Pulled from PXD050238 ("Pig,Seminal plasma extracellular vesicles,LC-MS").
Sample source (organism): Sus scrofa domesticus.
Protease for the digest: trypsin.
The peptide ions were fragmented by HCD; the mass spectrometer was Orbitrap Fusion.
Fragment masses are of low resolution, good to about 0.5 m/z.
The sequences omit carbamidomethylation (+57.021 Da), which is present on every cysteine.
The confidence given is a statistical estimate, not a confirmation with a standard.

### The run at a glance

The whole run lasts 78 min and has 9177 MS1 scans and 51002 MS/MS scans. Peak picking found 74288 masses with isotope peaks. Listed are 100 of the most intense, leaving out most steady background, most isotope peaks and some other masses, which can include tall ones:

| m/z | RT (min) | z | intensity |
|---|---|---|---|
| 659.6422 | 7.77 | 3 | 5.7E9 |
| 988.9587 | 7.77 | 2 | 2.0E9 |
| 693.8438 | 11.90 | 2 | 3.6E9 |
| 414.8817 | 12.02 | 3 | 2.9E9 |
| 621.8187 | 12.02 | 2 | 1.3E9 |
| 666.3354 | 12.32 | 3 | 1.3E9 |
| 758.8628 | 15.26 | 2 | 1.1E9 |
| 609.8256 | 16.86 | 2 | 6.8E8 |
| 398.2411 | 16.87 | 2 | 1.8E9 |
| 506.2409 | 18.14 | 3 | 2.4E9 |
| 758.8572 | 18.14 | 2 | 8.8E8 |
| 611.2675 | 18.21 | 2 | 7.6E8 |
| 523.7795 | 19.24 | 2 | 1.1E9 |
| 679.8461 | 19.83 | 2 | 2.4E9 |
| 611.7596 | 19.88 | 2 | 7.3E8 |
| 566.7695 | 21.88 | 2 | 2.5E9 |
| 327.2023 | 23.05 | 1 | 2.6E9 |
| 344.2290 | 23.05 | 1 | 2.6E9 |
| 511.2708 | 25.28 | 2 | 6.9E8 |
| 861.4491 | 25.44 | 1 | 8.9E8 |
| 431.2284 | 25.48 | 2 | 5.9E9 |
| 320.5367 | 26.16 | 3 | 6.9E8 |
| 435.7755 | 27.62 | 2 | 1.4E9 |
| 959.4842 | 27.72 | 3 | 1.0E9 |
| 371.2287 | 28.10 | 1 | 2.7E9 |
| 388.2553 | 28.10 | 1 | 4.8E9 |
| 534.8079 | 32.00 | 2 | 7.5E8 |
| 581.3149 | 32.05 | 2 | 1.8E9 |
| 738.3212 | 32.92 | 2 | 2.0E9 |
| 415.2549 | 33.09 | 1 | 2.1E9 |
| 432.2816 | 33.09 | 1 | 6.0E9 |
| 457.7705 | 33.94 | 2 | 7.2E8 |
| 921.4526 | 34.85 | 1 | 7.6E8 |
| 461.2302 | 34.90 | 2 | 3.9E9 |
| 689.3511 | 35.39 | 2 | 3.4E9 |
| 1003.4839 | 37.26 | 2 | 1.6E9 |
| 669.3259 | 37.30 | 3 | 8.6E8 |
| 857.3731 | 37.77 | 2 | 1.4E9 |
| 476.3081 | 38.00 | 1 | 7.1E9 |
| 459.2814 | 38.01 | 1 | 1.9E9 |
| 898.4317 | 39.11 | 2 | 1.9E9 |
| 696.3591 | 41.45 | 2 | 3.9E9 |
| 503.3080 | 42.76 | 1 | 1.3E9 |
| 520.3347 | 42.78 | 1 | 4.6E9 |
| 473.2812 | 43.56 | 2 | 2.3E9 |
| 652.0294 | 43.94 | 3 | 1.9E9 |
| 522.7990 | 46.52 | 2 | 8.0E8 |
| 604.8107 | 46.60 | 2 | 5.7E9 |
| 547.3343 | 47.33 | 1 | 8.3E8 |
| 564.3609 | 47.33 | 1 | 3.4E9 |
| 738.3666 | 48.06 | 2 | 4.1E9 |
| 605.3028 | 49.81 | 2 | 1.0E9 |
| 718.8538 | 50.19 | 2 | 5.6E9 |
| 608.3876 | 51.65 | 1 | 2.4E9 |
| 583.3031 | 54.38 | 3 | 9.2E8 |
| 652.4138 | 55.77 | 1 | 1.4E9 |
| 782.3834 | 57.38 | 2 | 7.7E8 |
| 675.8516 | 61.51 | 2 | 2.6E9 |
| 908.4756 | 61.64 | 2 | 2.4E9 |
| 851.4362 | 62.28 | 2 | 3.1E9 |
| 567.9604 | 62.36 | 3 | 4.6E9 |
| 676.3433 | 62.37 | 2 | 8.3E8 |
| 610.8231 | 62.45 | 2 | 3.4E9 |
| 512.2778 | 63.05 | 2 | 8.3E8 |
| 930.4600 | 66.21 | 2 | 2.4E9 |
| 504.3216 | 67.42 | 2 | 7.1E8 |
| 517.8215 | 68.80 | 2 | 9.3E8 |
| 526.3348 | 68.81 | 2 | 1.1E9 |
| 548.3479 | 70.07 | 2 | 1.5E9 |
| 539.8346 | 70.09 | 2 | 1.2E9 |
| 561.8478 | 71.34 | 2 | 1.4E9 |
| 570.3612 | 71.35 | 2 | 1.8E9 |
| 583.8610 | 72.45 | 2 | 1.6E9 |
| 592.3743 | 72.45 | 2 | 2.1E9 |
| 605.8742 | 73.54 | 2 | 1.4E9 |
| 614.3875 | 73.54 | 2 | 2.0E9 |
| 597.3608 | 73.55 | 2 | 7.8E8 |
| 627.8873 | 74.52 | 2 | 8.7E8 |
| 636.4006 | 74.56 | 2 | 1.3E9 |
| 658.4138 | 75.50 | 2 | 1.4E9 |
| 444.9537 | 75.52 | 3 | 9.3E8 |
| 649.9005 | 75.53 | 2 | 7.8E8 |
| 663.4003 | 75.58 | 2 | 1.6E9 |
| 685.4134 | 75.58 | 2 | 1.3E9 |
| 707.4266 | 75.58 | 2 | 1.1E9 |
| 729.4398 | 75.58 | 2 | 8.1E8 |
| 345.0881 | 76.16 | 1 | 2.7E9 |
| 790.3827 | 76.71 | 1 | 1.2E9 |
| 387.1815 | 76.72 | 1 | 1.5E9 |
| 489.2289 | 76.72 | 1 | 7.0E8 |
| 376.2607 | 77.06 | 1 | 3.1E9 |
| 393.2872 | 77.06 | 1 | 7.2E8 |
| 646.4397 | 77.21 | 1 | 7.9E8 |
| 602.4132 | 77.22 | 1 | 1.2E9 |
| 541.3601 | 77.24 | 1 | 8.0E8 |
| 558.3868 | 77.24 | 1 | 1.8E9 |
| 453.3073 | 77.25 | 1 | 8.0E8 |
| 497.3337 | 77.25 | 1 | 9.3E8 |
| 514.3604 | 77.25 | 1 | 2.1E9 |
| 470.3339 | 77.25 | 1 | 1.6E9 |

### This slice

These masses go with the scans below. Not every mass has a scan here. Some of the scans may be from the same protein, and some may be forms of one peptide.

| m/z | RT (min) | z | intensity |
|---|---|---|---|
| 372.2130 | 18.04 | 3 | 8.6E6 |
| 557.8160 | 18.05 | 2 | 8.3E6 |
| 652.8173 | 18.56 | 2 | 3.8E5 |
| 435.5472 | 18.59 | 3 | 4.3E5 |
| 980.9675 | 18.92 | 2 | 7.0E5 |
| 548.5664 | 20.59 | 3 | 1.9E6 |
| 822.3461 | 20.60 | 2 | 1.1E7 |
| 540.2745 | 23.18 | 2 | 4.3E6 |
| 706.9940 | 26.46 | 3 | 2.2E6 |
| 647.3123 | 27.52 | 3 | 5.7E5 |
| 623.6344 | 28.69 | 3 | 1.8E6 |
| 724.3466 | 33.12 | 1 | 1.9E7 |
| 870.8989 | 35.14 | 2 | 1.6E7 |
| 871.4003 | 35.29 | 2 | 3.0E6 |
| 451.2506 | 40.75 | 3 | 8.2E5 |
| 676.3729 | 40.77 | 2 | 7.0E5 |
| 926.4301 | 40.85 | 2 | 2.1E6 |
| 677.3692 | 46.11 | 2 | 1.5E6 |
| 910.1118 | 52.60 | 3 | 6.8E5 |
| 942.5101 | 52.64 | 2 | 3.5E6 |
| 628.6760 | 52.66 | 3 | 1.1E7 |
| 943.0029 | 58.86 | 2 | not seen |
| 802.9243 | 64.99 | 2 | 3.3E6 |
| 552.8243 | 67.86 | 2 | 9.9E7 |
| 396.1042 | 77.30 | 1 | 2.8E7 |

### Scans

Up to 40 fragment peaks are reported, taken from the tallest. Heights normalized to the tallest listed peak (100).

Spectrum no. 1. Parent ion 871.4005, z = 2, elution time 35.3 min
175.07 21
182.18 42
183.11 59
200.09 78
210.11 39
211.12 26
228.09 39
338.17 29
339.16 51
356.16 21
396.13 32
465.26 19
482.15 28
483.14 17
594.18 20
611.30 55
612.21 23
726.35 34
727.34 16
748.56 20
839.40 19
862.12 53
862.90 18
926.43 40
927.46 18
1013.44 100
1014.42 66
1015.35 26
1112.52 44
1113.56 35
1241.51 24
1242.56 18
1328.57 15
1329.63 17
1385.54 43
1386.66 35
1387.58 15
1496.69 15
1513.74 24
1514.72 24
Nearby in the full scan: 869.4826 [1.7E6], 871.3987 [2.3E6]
Annotated peaks:
| m/z | ion |
|---|---|
| 175.07 | y1 |
| 611.30 | y4 |
| 726.35 | y5 |
| 839.40 | y6 |
| 926.43 | y7 |
| 1013.44 | y8 |
| 1112.52 | y9 |
| 1241.51 | y10 |
| 1328.57 | y11 |
| 1385.54 | y12 |
| 1513.74 | y13 |
| 228.09 | b2 |
| 356.16 | b3 |
| 465.26 | y3-NH3 |
| 594.18 | y4-NH3 |
| 1496.69 | y13-NH3 |
| 748.56 | y13-H2O²⁺ |
| 210.11 | b2-H2O |
| 338.17 | b3-H2O |
| 339.16 | b3-NH3 |
| 396.13 | b4-NH3 |
| 200.09 | a2 |
| 482.15 | y3 or b5-H2O |
| 862.12 | p-H2O²⁺ |
| 727.34 | y5 iso1 |
| 927.46 | y7 iso1 |
| 1014.42 | y8 iso1 |
| 1113.56 | y9 iso1 |
| 1386.66 | y12 iso1 |
| 1514.72 | y13 iso1 |
Possible peptides: {"QVQGSEVSSIDEFCR via the M+1 peak": "99%"}
Protein: Vacuolar protein sorting-associated protein 28 homolog (VPS28, A0A8D0SK51)

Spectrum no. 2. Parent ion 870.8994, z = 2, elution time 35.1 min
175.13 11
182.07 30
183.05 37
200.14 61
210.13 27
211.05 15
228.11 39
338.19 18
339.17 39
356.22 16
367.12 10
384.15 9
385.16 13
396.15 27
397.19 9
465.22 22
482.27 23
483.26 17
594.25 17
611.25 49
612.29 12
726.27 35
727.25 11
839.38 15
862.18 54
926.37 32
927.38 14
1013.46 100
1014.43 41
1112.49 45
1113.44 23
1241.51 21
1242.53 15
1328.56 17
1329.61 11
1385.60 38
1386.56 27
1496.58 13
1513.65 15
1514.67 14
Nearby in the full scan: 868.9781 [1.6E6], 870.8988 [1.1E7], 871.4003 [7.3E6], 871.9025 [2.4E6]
Annotated peaks:
| m/z | ion |
|---|---|
| 175.13 | y1 |
| 611.25 | y4 |
| 726.27 | y5 |
| 839.38 | y6 |
| 926.37 | y7 |
| 1013.46 | y8 |
| 1112.49 | y9 |
| 1241.51 | y10 |
| 1328.56 | y11 |
| 1385.60 | y12 |
| 1513.65 | y13 |
| 228.11 | b2 |
| 356.22 | b3 |
| 465.22 | y3-NH3 |
| 594.25 | y4-NH3 |
| 1496.58 | y13-NH3 |
| 210.13 | b2-H2O |
| 338.19 | b3-H2O |
| 339.17 | b3-NH3 |
| 396.15 | b4-NH3 |
| 200.14 | a2 |
| 385.16 | a4 |
| 482.27 | b5-H2O or y3 |
| 862.18 | p-H2O²⁺ |
| 397.19 | b4-NH3 iso1 |
| 727.25 | y5 iso1 |
| 927.38 | y7 iso1 |
| 1014.43 | y8 iso1 |
| 1113.44 | y9 iso1 |
| 1329.61 | y11 iso1 |
| 1386.56 | y12 iso1 |
| 1514.67 | y13 iso1 |
Possible peptides: {"QVQGSEVSSIDEFCR": "99%"}
Protein: Vacuolar protein sorting-associated protein 28 homolog (VPS28, A0A8D0SK51)

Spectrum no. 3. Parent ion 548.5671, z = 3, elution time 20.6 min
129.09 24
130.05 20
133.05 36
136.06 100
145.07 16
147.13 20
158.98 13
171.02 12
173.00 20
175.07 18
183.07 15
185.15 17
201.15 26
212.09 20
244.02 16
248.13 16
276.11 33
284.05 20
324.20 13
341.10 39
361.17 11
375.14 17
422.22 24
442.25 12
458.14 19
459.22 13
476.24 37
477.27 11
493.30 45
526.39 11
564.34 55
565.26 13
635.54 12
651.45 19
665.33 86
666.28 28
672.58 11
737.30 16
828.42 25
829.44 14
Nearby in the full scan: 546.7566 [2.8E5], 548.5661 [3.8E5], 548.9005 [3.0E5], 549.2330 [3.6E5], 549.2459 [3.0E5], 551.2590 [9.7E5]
Annotated peaks:
| m/z | ion |
|---|---|
| 175.07 | y1 |
| 422.22 | y3 |
| 493.30 | y4 |
| 564.34 | y5 |
| 665.33 | y6 |
| 828.42 | y7 |
| 635.54 | y11²⁺ |
| 276.11 | b2 |
| 375.14 | b3 |
| 476.24 | b4 |
| 458.14 | b4-H2O |
| 248.13 | a2 |
| 136.06 | imm(Y) |
| 477.27 | b4 iso1 |
| 565.26 | y5 iso1 |
| 666.28 | y6 iso1 |
| 829.44 | y7 iso1 |
Possible peptides: {"DCVTPNEYTAACSR": "99%"}
Protein: Vacuolar protein sorting-associated protein 28 homolog (VPS28, A0A8D0SK51)

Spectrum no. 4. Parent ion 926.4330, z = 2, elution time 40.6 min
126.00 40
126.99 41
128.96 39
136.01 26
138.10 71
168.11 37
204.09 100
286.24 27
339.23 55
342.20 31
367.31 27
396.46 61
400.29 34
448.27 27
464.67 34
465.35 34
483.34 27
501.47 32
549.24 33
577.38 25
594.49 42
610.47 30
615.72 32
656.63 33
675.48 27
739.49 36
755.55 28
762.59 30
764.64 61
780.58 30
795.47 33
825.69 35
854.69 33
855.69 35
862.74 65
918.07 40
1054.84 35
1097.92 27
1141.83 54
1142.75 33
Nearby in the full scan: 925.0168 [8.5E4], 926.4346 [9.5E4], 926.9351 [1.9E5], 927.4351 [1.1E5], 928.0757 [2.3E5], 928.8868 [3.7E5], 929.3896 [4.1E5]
Annotated peaks:
| m/z | ion |
|---|---|
| 610.47 | y4 |
| 739.49 | y5 |
| 854.69 | y6 |
| 1054.84 | y8 |
| 1141.83 | y9 |
| 339.23 | b3 |
| 396.46 | b4 |
| 483.34 | b5 |
| 286.24 | y2-NH3 |
| 465.35 | b5-H2O |
| 594.49 | b6-H2O |
| 780.58 | b8-H2O |
| 1142.75 | y9 iso1 |
Possible peptides: {"(pyro)-QVQGSEVSSIDEFCRK": "99%"}
Protein: Vacuolar protein sorting-associated protein 28 homolog (VPS28, A0A8D0SK51)

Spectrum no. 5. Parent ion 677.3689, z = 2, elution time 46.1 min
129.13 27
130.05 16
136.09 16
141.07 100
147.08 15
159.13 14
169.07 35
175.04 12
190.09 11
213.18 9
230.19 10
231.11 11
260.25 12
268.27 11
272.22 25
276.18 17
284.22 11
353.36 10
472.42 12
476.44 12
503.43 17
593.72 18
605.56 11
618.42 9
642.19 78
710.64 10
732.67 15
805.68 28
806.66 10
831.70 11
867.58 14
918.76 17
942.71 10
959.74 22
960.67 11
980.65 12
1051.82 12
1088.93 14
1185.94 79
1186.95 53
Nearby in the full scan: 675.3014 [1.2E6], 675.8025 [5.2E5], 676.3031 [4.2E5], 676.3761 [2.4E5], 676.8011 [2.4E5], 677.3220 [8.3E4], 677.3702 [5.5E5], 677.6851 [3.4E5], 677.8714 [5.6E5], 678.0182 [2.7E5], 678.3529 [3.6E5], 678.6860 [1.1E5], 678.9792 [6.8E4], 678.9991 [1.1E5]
Annotated peaks:
| m/z | ion |
|---|---|
| 147.08 | y1 |
| 276.18 | y2 |
| 476.44 | y4 |
| 605.56 | y5 |
| 805.68 | y7 |
| 918.76 | y8 |
| 1088.93 | y10 |
| 1185.94 | y11 |
| 593.72 | y11²⁺ |
| 642.19 | y12²⁺ |
| 169.07 | b2 |
| 141.07 | a2 |
| 806.66 | y7 iso1 |
| 1186.95 | y11 iso1 |
Possible peptides: {"APPGLLSLEAEEK": "99%"}
Protein: Phosphopantothenate--cysteine ligase (PPCS, A0A4X1W858)

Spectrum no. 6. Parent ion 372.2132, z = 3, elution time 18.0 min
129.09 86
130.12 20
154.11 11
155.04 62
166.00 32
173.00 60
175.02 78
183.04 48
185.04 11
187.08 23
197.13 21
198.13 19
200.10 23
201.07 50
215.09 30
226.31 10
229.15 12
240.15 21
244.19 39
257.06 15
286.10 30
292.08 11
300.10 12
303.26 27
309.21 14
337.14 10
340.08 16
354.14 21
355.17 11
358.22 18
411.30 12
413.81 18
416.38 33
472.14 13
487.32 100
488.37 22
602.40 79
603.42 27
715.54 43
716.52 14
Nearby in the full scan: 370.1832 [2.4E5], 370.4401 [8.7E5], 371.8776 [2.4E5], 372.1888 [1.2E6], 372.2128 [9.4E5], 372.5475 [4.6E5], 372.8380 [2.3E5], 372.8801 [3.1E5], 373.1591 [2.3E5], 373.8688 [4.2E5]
Annotated peaks:
| m/z | ion |
|---|---|
| 175.02 | y1 |
| 303.26 | y2 |
| 416.38 | y3 |
| 487.32 | y4 |
| 244.19 | y4²⁺ |
| 602.40 | y5 |
| 715.54 | y6 |
| 358.22 | y6²⁺ |
| 200.10 | b2 |
| 413.81 | y7-H2O²⁺ |
| 488.37 | y4 iso1 |
| 603.42 | y5 iso1 |
| 716.52 | y6 iso1 |
Possible peptides: {"AQAELN(deam)ALKR": "99%"}
Protein: Tumor susceptibility gene 101 protein (A0A8D1Y5F6)

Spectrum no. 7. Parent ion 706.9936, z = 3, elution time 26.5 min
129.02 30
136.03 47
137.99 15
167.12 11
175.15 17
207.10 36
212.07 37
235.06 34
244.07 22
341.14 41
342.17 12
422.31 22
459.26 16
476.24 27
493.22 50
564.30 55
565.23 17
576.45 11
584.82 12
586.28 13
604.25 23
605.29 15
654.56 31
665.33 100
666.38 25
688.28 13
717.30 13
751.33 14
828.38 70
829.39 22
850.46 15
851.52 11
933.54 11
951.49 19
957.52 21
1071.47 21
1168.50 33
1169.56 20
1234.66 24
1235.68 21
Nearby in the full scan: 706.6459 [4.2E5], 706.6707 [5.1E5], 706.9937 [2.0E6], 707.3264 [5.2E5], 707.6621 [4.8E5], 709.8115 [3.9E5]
Relative to scan 3, this peptide measures about 475.28 Da heavier. Shared peaks include that scan's y1, y3, y4, y5, y6 and y7. Shifted by that mass: scan 3's b2 to 751.33 (b6 here), b3 to 850.46 (b7 here), b4 to 951.49 (b8 here).
Annotated peaks:
| m/z | ion |
|---|---|
| 175.15 | y1 |
| 422.31 | y3 |
| 212.07 | y3²⁺ |
| 493.22 | y4 |
| 564.30 | y5 |
| 665.33 | y6 |
| 828.38 | y7 |
| 957.52 | y8 |
| 1071.47 | y9 |
| 1168.50 | y10 |
| 584.82 | y10²⁺ |
| 235.06 | b2 |
| 751.33 | b6 |
| 850.46 | b7 |
| 951.49 | b8 |
| 244.07 | y2-H2O |
| 459.26 | b4-NH3 |
| 933.54 | b8-H2O |
| 207.10 | a2 |
| 136.03 | imm(Y) |
| 565.23 | y5 iso1 |
| 666.38 | y6 iso1 |
| 829.39 | y7 iso1 |
| 1169.56 | y10 iso1 |
Possible peptides: {"AYIKDCVTPNEYTAACSR": "99%"}
Protein: Vacuolar protein sorting-associated protein 28 homolog (VPS28, A0A8D0SK51)

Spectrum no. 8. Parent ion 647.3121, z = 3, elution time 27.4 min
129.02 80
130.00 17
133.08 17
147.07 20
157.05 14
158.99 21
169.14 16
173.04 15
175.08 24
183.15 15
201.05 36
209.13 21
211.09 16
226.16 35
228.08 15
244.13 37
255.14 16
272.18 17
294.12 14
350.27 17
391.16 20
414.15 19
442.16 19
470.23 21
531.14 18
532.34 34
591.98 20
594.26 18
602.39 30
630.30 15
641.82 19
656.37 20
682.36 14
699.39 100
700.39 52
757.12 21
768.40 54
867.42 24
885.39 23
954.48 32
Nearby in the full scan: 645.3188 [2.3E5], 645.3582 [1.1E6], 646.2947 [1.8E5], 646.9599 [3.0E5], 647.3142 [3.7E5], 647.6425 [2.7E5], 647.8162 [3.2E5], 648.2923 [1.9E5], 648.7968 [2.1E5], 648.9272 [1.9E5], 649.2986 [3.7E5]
Annotated peaks:
| m/z | ion |
|---|---|
| 175.08 | y1 |
| 602.39 | y5 |
| 699.39 | y6 |
| 350.27 | y6²⁺ |
| 470.23 | b4 |
| 656.37 | b5 |
| 757.12 | b6 |
| 885.39 | b7 |
| 157.05 | y1-H2O |
| 272.18 | y2-NH3 |
| 682.36 | y6-NH3 |
| 867.42 | b7-H2O |
| 442.16 | a4 |
| 158.99 | imm(W) |
| 700.39 | y6 iso1 |
Possible peptides: {"DCGHWTQIDKPAELNR": "98%"}
Protein: Bifunctional epoxide hydrolase 2 (EPHX2, Q6Q2C2)

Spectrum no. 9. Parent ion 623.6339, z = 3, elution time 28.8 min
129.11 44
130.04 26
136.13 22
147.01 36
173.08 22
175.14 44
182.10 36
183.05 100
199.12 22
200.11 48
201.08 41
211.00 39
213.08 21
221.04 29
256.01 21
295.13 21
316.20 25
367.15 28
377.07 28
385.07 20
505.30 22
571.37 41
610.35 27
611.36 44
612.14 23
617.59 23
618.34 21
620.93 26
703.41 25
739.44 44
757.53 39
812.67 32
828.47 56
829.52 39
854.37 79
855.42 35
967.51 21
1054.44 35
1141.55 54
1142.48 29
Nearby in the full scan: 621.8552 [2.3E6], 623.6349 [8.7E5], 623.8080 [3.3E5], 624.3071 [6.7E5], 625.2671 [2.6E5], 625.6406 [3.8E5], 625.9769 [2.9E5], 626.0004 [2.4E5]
Compared with scan 4, this peptide measures about 17.03 Da heavier. Shared peaks include that scan's y4, y5, y6, y8 and y9.
Annotated peaks:
| m/z | ion |
|---|---|
| 147.01 | y1 |
| 610.35 | y4 |
| 739.44 | y5 |
| 854.37 | y6 |
| 967.51 | y7 |
| 1054.44 | y8 |
| 1141.55 | y9 |
| 571.37 | y9²⁺ |
| 620.93 | y10²⁺ |
| 757.53 | y13²⁺ |
| 505.30 | y13³⁺ |
| 129.11 | y1-H2O |
| 200.11 | a2 |
| 617.59 | p-H2O³⁺ |
| 855.42 | y6 iso1 |
| 1142.48 | y9 iso1 |
Possible peptides: {"QVQGSEVSSIDEFCRK": "99%"}
Protein: Vacuolar protein sorting-associated protein 28 homolog (VPS28, A0A8D0SK51)

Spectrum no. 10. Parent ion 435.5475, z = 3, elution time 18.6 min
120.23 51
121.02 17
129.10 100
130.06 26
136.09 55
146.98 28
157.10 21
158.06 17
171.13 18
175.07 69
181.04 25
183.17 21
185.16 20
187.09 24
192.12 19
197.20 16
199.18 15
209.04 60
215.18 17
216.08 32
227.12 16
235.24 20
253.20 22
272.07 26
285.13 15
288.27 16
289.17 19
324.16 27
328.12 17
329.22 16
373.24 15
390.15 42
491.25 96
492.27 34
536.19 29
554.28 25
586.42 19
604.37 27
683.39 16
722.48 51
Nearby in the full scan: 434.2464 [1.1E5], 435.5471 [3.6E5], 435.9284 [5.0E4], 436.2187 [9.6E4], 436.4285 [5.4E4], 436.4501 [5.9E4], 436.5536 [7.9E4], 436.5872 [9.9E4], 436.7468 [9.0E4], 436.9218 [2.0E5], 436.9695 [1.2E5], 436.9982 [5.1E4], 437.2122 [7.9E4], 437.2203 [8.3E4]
Annotated peaks:
| m/z | ion |
|---|---|
| 175.07 | y1 |
| 289.17 | y2 |
| 390.15 | y3 |
| 491.25 | y4 |
| 604.37 | y5 |
| 209.04 | b2 |
| 324.16 | b3 |
| 227.12 | b4²⁺ |
| 554.28 | b5 |
| 157.10 | y1-H2O |
| 536.19 | b5-H2O |
| 181.04 | a2 |
| 120.23 | imm(F) |
| 492.27 | y4 iso1 |
Possible peptides: {"AHDETFLTTNR": "99%"}
Protein: Bifunctional epoxide hydrolase 2 (EPHX2, Q6Q2C2)

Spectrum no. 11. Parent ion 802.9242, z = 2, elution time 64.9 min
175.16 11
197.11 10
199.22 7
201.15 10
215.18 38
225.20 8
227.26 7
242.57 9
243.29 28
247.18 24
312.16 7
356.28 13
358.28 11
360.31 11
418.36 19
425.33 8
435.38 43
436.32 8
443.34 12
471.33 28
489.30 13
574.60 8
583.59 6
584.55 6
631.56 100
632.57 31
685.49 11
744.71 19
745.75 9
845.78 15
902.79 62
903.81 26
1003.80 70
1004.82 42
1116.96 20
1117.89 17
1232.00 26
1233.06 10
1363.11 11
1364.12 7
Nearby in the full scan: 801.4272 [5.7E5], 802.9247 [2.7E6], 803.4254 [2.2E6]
Annotated peaks:
| m/z | ion |
|---|---|
| 175.16 | y1 |
| 435.38 | y3 |
| 631.56 | y5 |
| 744.71 | y6 |
| 845.78 | y7 |
| 902.79 | y8 |
| 1003.80 | y9 |
| 1116.96 | y10 |
| 1232.00 | y11 |
| 1363.11 | y12 |
| 243.29 | b2 |
| 489.30 | b4 |
| 418.36 | y3-NH3 |
| 225.20 | b2-H2O |
| 356.28 | b3-H2O |
| 471.33 | b4-H2O |
| 685.49 | b6-H2O |
| 215.18 | a2 |
| 574.60 | a5 |
| 436.32 | y3 iso1 |
| 632.57 | y5 iso1 |
| 745.75 | y6 iso1 |
| 903.81 | y8 iso1 |
| 1004.82 | y9 iso1 |
| 1117.89 | y10 iso1 |
| 1233.06 | y11 iso1 |
| 1364.12 | y12 iso1 |
Possible peptides: {"ELMN(deam)LTGTIPVPYR": "99%"}
Protein: Tumor susceptibility gene 101 protein (A0A8D1Y5F6)

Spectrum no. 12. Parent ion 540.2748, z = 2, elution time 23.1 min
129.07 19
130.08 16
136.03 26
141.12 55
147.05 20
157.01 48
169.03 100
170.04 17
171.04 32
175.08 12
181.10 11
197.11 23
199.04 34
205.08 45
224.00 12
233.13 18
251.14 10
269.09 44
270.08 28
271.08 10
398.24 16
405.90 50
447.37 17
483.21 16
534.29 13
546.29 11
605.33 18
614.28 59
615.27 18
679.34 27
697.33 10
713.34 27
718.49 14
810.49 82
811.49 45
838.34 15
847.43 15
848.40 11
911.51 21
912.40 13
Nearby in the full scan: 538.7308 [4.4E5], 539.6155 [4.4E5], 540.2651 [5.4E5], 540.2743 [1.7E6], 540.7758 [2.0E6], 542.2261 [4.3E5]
Annotated peaks:
| m/z | ion |
|---|---|
| 269.09 | y2 |
| 398.24 | y3 |
| 614.28 | y5 |
| 713.34 | y6 |
| 810.49 | y7 |
| 405.90 | y7²⁺ |
| 911.51 | y8 |
| 169.03 | b2 |
| 251.14 | y2-H2O |
| 141.12 | a2 |
| 615.27 | y5 iso1 |
| 811.49 | y7 iso1 |
| 912.40 | y8 iso1 |
Possible peptides: {"APTPVSEEHL": "99%"}
Protein: Choline/ethanolamine transporter FLVCR2 (A0A8D1UK82)

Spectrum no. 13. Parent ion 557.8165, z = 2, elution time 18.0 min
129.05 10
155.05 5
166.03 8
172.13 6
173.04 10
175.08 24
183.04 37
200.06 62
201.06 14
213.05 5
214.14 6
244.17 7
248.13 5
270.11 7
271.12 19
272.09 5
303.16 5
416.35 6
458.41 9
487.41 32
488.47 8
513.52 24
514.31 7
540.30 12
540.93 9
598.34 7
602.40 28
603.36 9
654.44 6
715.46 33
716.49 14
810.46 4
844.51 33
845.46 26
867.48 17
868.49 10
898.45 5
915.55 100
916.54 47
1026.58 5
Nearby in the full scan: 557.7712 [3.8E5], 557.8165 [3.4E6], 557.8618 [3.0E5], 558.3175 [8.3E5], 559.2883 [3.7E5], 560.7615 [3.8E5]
Same neutral mass as scan 6, at another charge and at about the same time. Recurring here: scan 6's b2, y1, y2, y3, y4, y5 and y6.
Annotated peaks:
| m/z | ion |
|---|---|
| 175.08 | y1 |
| 303.16 | y2 |
| 416.35 | y3 |
| 487.41 | y4 |
| 602.40 | y5 |
| 715.46 | y6 |
| 844.51 | y7 |
| 915.55 | y8 |
| 458.41 | y8²⁺ |
| 200.06 | b2 |
| 271.12 | b3 |
| 898.45 | y8-NH3 |
| 1026.58 | y9-NH3 |
| 183.04 | b2-NH3 |
| 172.13 | a2 |
| 488.47 | y4 iso1 |
| 603.36 | y5 iso1 |
| 716.49 | y6 iso1 |
| 916.54 | y8 iso1 |
Possible peptides: {"AQAELN(deam)ALKR": "99%"}
Protein: Tumor susceptibility gene 101 protein (A0A8D1Y5F6)

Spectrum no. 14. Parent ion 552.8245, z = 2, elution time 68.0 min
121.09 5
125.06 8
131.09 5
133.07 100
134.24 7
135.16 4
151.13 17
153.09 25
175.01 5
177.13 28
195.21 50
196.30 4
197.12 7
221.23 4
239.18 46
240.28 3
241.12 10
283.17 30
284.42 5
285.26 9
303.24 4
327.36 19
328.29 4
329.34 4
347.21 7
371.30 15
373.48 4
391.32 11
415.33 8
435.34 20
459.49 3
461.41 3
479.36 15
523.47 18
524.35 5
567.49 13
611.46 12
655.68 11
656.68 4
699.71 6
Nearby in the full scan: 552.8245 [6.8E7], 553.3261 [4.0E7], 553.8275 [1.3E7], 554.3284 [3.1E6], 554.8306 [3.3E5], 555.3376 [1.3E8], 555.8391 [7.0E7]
Annotated peaks: no assignments
Possible peptides: no confident match

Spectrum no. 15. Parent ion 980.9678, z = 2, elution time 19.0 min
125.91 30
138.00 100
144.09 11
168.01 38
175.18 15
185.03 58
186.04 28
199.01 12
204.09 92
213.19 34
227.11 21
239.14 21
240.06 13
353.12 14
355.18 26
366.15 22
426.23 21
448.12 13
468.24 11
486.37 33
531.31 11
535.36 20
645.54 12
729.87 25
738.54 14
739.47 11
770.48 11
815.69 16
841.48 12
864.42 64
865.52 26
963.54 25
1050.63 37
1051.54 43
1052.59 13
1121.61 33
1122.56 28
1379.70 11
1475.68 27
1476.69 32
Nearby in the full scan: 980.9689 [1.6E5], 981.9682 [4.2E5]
Annotated peaks:
| m/z | ion |
|---|---|
| 175.18 | y1 |
| 448.12 | y4 |
| 535.36 | y5 |
| 864.42 | y8 |
| 963.54 | y9 |
| 1050.63 | y10 |
| 1121.61 | y11 |
| 1475.68 | y14 |
| 738.54 | y14²⁺ |
| 213.19 | b2 |
| 486.37 | b5 |
| 468.24 | b5-H2O |
| 865.52 | y8 iso1 |
| 1122.56 | y11 iso1 |
Possible peptides: {"LVGTDPEQASVSNQSESGR": "99%"}
Protein: Palmitoyltransferase (ZDHHC20, A0A8D1NTQ3)

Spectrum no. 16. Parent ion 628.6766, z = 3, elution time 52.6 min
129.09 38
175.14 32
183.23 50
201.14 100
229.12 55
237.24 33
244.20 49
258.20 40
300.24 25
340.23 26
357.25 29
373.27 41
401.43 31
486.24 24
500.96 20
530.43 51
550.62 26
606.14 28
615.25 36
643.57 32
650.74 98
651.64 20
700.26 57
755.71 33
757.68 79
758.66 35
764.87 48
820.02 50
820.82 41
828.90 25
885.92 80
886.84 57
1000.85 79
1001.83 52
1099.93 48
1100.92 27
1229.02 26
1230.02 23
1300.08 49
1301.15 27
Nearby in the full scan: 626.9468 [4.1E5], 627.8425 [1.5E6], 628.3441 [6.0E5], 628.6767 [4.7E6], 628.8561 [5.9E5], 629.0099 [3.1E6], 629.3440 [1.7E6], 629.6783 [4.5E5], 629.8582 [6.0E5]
Annotated peaks:
| m/z | ion |
|---|---|
| 175.14 | y1 |
| 401.43 | y3 |
| 530.43 | y4 |
| 643.57 | y5 |
| 757.68 | y6 |
| 885.92 | y7 |
| 1000.85 | y8 |
| 1099.93 | y9 |
| 550.62 | y9²⁺ |
| 1229.02 | y10 |
| 615.25 | y10²⁺ |
| 1300.08 | y11 |
| 650.74 | y11²⁺ |
| 700.26 | y12²⁺ |
| 764.87 | y13²⁺ |
| 828.90 | y14²⁺ |
| 357.25 | b3 |
| 486.24 | b4 |
| 606.14 | y10-H2O²⁺ |
| 340.23 | b3-NH3 |
| 758.66 | y6 iso1 |
| 886.84 | y7 iso1 |
| 1001.83 | y8 iso1 |
| 1100.92 | y9 iso1 |
| 1230.02 | y10 iso1 |
| 1301.15 | y11 iso1 |
Possible peptides: {"LDQEVAEVDKNIELLR": "99%"}
Protein: Tumor susceptibility gene 101 protein (A0A8D1Y5F6)

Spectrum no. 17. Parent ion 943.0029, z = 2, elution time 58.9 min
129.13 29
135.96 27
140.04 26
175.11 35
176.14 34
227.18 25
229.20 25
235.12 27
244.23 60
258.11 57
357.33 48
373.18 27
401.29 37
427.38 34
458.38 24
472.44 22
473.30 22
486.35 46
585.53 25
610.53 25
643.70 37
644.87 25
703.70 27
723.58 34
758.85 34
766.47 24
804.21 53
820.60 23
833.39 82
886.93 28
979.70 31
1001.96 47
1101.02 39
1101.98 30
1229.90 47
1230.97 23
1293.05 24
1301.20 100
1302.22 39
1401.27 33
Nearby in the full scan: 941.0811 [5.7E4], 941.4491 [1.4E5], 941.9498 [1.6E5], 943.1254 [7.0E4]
Compared with scan 16, this peptide measures about 0.98 Da heavier. Shared peaks include scan 16's b3, b4, y1, y3 and y5.
Annotated peaks:
| m/z | ion |
|---|---|
| 175.11 | y1 |
| 401.29 | y3 |
| 643.70 | y5 |
| 758.85 | y6 |
| 1001.96 | y8 |
| 1101.02 | y9 |
| 1229.90 | y10 |
| 1301.20 | y11 |
| 229.20 | b2 |
| 357.33 | b3 |
| 486.35 | b4 |
| 585.53 | b5 |
| 458.38 | a4 |
| 886.93 | y7 or y15²⁺ |
| 1101.98 | y9 iso1 |
| 1230.97 | y10 iso1 |
| 1302.22 | y11 iso1 |
Possible peptides: {"LDQEVAEVDKN(deam)IELLR": "95%"}
Protein: Tumor susceptibility gene 101 protein (A0A8D1Y5F6)

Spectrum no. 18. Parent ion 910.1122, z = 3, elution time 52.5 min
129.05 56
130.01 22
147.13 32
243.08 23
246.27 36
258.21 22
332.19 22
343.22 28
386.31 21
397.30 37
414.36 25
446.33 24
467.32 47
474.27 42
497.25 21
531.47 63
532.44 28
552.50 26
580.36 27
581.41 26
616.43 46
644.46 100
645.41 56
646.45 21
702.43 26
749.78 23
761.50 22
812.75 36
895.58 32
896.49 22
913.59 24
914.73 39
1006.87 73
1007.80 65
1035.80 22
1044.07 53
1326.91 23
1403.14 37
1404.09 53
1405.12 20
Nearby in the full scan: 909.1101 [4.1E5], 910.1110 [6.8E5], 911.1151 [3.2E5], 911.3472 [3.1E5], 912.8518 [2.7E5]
Annotated peaks:
| m/z | ion |
|---|---|
| 147.13 | y1 |
| 246.27 | y2 |
| 1006.87 | y8 |
| 1403.14 | y12 |
| 474.27 | b3 |
| 531.47 | b4 |
| 644.46 | b5 |
| 812.75 | b7 |
| 913.59 | b8 |
| 1326.91 | b13 |
| 895.58 | b8-H2O |
| 446.33 | a3 |
| 532.44 | b4 iso1 |
| 896.49 | b8-H2O iso1 |
Possible peptides: {"(ac)-M(ox)FHGIPATPGMGAPGNKPELYEEVK": "90%"}
Protein: Vacuolar protein sorting-associated protein 28 homolog (VPS28, A0A8D0SK51)

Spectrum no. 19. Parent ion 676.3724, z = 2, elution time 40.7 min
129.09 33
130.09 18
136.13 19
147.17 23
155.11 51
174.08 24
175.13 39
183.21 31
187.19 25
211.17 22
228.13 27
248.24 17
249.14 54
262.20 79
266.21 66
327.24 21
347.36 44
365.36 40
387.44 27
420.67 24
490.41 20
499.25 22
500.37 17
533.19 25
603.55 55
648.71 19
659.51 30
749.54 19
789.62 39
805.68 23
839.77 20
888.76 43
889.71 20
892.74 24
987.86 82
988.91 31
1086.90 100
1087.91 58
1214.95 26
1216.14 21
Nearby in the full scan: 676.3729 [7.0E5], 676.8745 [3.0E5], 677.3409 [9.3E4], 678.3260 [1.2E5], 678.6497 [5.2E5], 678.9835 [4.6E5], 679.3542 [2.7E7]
Annotated peaks:
| m/z | ion |
|---|---|
| 175.13 | y1 |
| 262.20 | y2 |
| 490.41 | y4 |
| 603.55 | y5 |
| 789.62 | y7 |
| 888.76 | y8 |
| 987.86 | y9 |
| 1086.90 | y10 |
| 1214.95 | y11 |
| 266.21 | b2 |
| 365.36 | b3 |
| 749.54 | b7 |
| 248.24 | b2-H2O |
| 249.14 | b2-NH3 |
| 347.36 | b3-H2O |
| 889.71 | y8 iso1 |
| 988.91 | y9 iso1 |
| 1087.91 | y10 iso1 |
| 1216.14 | y11 iso1 |
Possible peptides: {"HQVVVAN(deam)ILDSR": "98%"}
Protein: Phosphopantothenate--cysteine ligase (PPCS, A0A4X1W858)

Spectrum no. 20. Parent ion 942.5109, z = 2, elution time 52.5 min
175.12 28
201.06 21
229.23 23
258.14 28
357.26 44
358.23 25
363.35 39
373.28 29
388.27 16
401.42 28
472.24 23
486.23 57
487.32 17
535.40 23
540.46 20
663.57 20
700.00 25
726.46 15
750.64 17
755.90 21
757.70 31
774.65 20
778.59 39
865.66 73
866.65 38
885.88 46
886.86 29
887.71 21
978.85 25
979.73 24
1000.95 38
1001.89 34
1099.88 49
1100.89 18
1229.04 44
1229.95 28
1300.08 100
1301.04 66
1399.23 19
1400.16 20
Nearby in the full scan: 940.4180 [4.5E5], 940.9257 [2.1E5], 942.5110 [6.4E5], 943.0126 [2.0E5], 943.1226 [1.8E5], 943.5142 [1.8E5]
Same neutral mass as scan 16, in a different charge state and at about the same time. Recurring here: that scan's y3, y6, y7, y8, y9, y10, y11 and y12²⁺.
Annotated peaks:
| m/z | ion |
|---|---|
| 175.12 | y1 |
| 401.42 | y3 |
| 757.70 | y6 |
| 885.88 | y7 |
| 1000.95 | y8 |
| 1099.88 | y9 |
| 1229.04 | y10 |
| 1300.08 | y11 |
| 1399.23 | y12 |
| 700.00 | y12²⁺ |
| 229.23 | b2 |
| 357.26 | b3 |
| 486.23 | b4 |
| 755.90 | y13-H2O²⁺ |
| 487.32 | b4 iso1 |
| 886.86 | y7 iso1 |
| 1100.89 | y9 iso1 |
| 1229.95 | y10 iso1 |
| 1301.04 | y11 iso1 |
| 1400.16 | y12 iso1 |
Possible peptides: {"LDQEVAEVDKNIELLR": "99%"}
Protein: Tumor susceptibility gene 101 protein (A0A8D1Y5F6)

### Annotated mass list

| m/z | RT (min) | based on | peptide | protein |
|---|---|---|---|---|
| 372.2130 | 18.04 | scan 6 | AQAELN(deam)ALKR | Tumor susceptibility gene 101 protein (A0A8D1Y5F6) |
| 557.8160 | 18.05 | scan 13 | AQAELN(deam)ALKR | Tumor susceptibility gene 101 protein (A0A8D1Y5F6) |
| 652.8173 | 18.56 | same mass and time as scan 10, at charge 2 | AHDETFLTTNR | EPHX2 |
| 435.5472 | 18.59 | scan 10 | AHDETFLTTNR | EPHX2 |
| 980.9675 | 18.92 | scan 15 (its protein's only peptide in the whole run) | LVGTDPEQASVSNQSESGR | ZDHHC20 (rests on one peptide) |
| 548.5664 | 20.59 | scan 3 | DCVTPNEYTAACSR | VPS28 |
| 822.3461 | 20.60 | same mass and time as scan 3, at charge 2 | DCVTPNEYTAACSR | VPS28 |
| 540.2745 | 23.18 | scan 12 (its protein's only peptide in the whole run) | APTPVSEEHL | Choline/ethanolamine transporter FLVCR2 (A0A8D1UK82) (rests on one peptide) |
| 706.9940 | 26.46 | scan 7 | AYIKDCVTPNEYTAACSR | VPS28 |
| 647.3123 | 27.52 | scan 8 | DCGHWTQIDKPAELNR | EPHX2 |
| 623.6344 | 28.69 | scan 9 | QVQGSEVSSIDEFCRK | VPS28 |
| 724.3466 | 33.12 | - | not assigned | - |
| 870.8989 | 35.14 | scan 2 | QVQGSEVSSIDEFCR | VPS28 |
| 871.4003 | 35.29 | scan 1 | QVQGSEVSSIDEFCR via the M+1 peak | VPS28 |
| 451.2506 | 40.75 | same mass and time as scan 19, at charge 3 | HQVVVAN(deam)ILDSR | PPCS |
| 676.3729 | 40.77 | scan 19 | HQVVVAN(deam)ILDSR | PPCS |
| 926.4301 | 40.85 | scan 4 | (pyro)-QVQGSEVSSIDEFCRK | VPS28 |
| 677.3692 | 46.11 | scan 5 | APPGLLSLEAEEK | PPCS |
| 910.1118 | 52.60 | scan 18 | (ac)-M(ox)FHGIPATPGMGAPGNKPELYEEVK | VPS28 |
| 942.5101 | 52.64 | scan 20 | LDQEVAEVDKNIELLR | Tumor susceptibility gene 101 protein (A0A8D1Y5F6) |
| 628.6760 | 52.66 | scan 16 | LDQEVAEVDKNIELLR | Tumor susceptibility gene 101 protein (A0A8D1Y5F6) |
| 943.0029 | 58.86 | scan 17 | LDQEVAEVDKN(deam)IELLR | Tumor susceptibility gene 101 protein (A0A8D1Y5F6) |
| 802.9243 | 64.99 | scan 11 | ELMN(deam)LTGTIPVPYR | Tumor susceptibility gene 101 protein (A0A8D1Y5F6) |
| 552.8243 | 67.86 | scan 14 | probably an ethoxylated polymer, in a series 44.026 Da apart in neutral mass | - |
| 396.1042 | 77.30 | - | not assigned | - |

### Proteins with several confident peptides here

- Scans 1, 2, 3, 4, 7, 9 and 18: 5 peptides of Vacuolar protein sorting-associated protein 28 homolog (VPS28, A0A8D0SK51). These scans cover residues 1-25, 55-72 and 83-98 of its 221 residues.
- Scans 5 and 19: 2 peptides of Phosphopantothenate--cysteine ligase (PPCS, A0A4X1W858). These scans cover residues 111-123 and 252-263 of its 311 residues.
- Scans 6, 11, 13, 16, 17 and 20: 3 peptides of Tumor susceptibility gene 101 protein (A0A8D1Y5F6). These scans cover residues 51-64, 281-290 and 309-324 of its 422 residues.
- Scans 8 and 10: 2 peptides of Bifunctional epoxide hydrolase 2 (EPHX2, Q6Q2C2). These scans cover residues 411-421 and 521-536 of its 555 residues.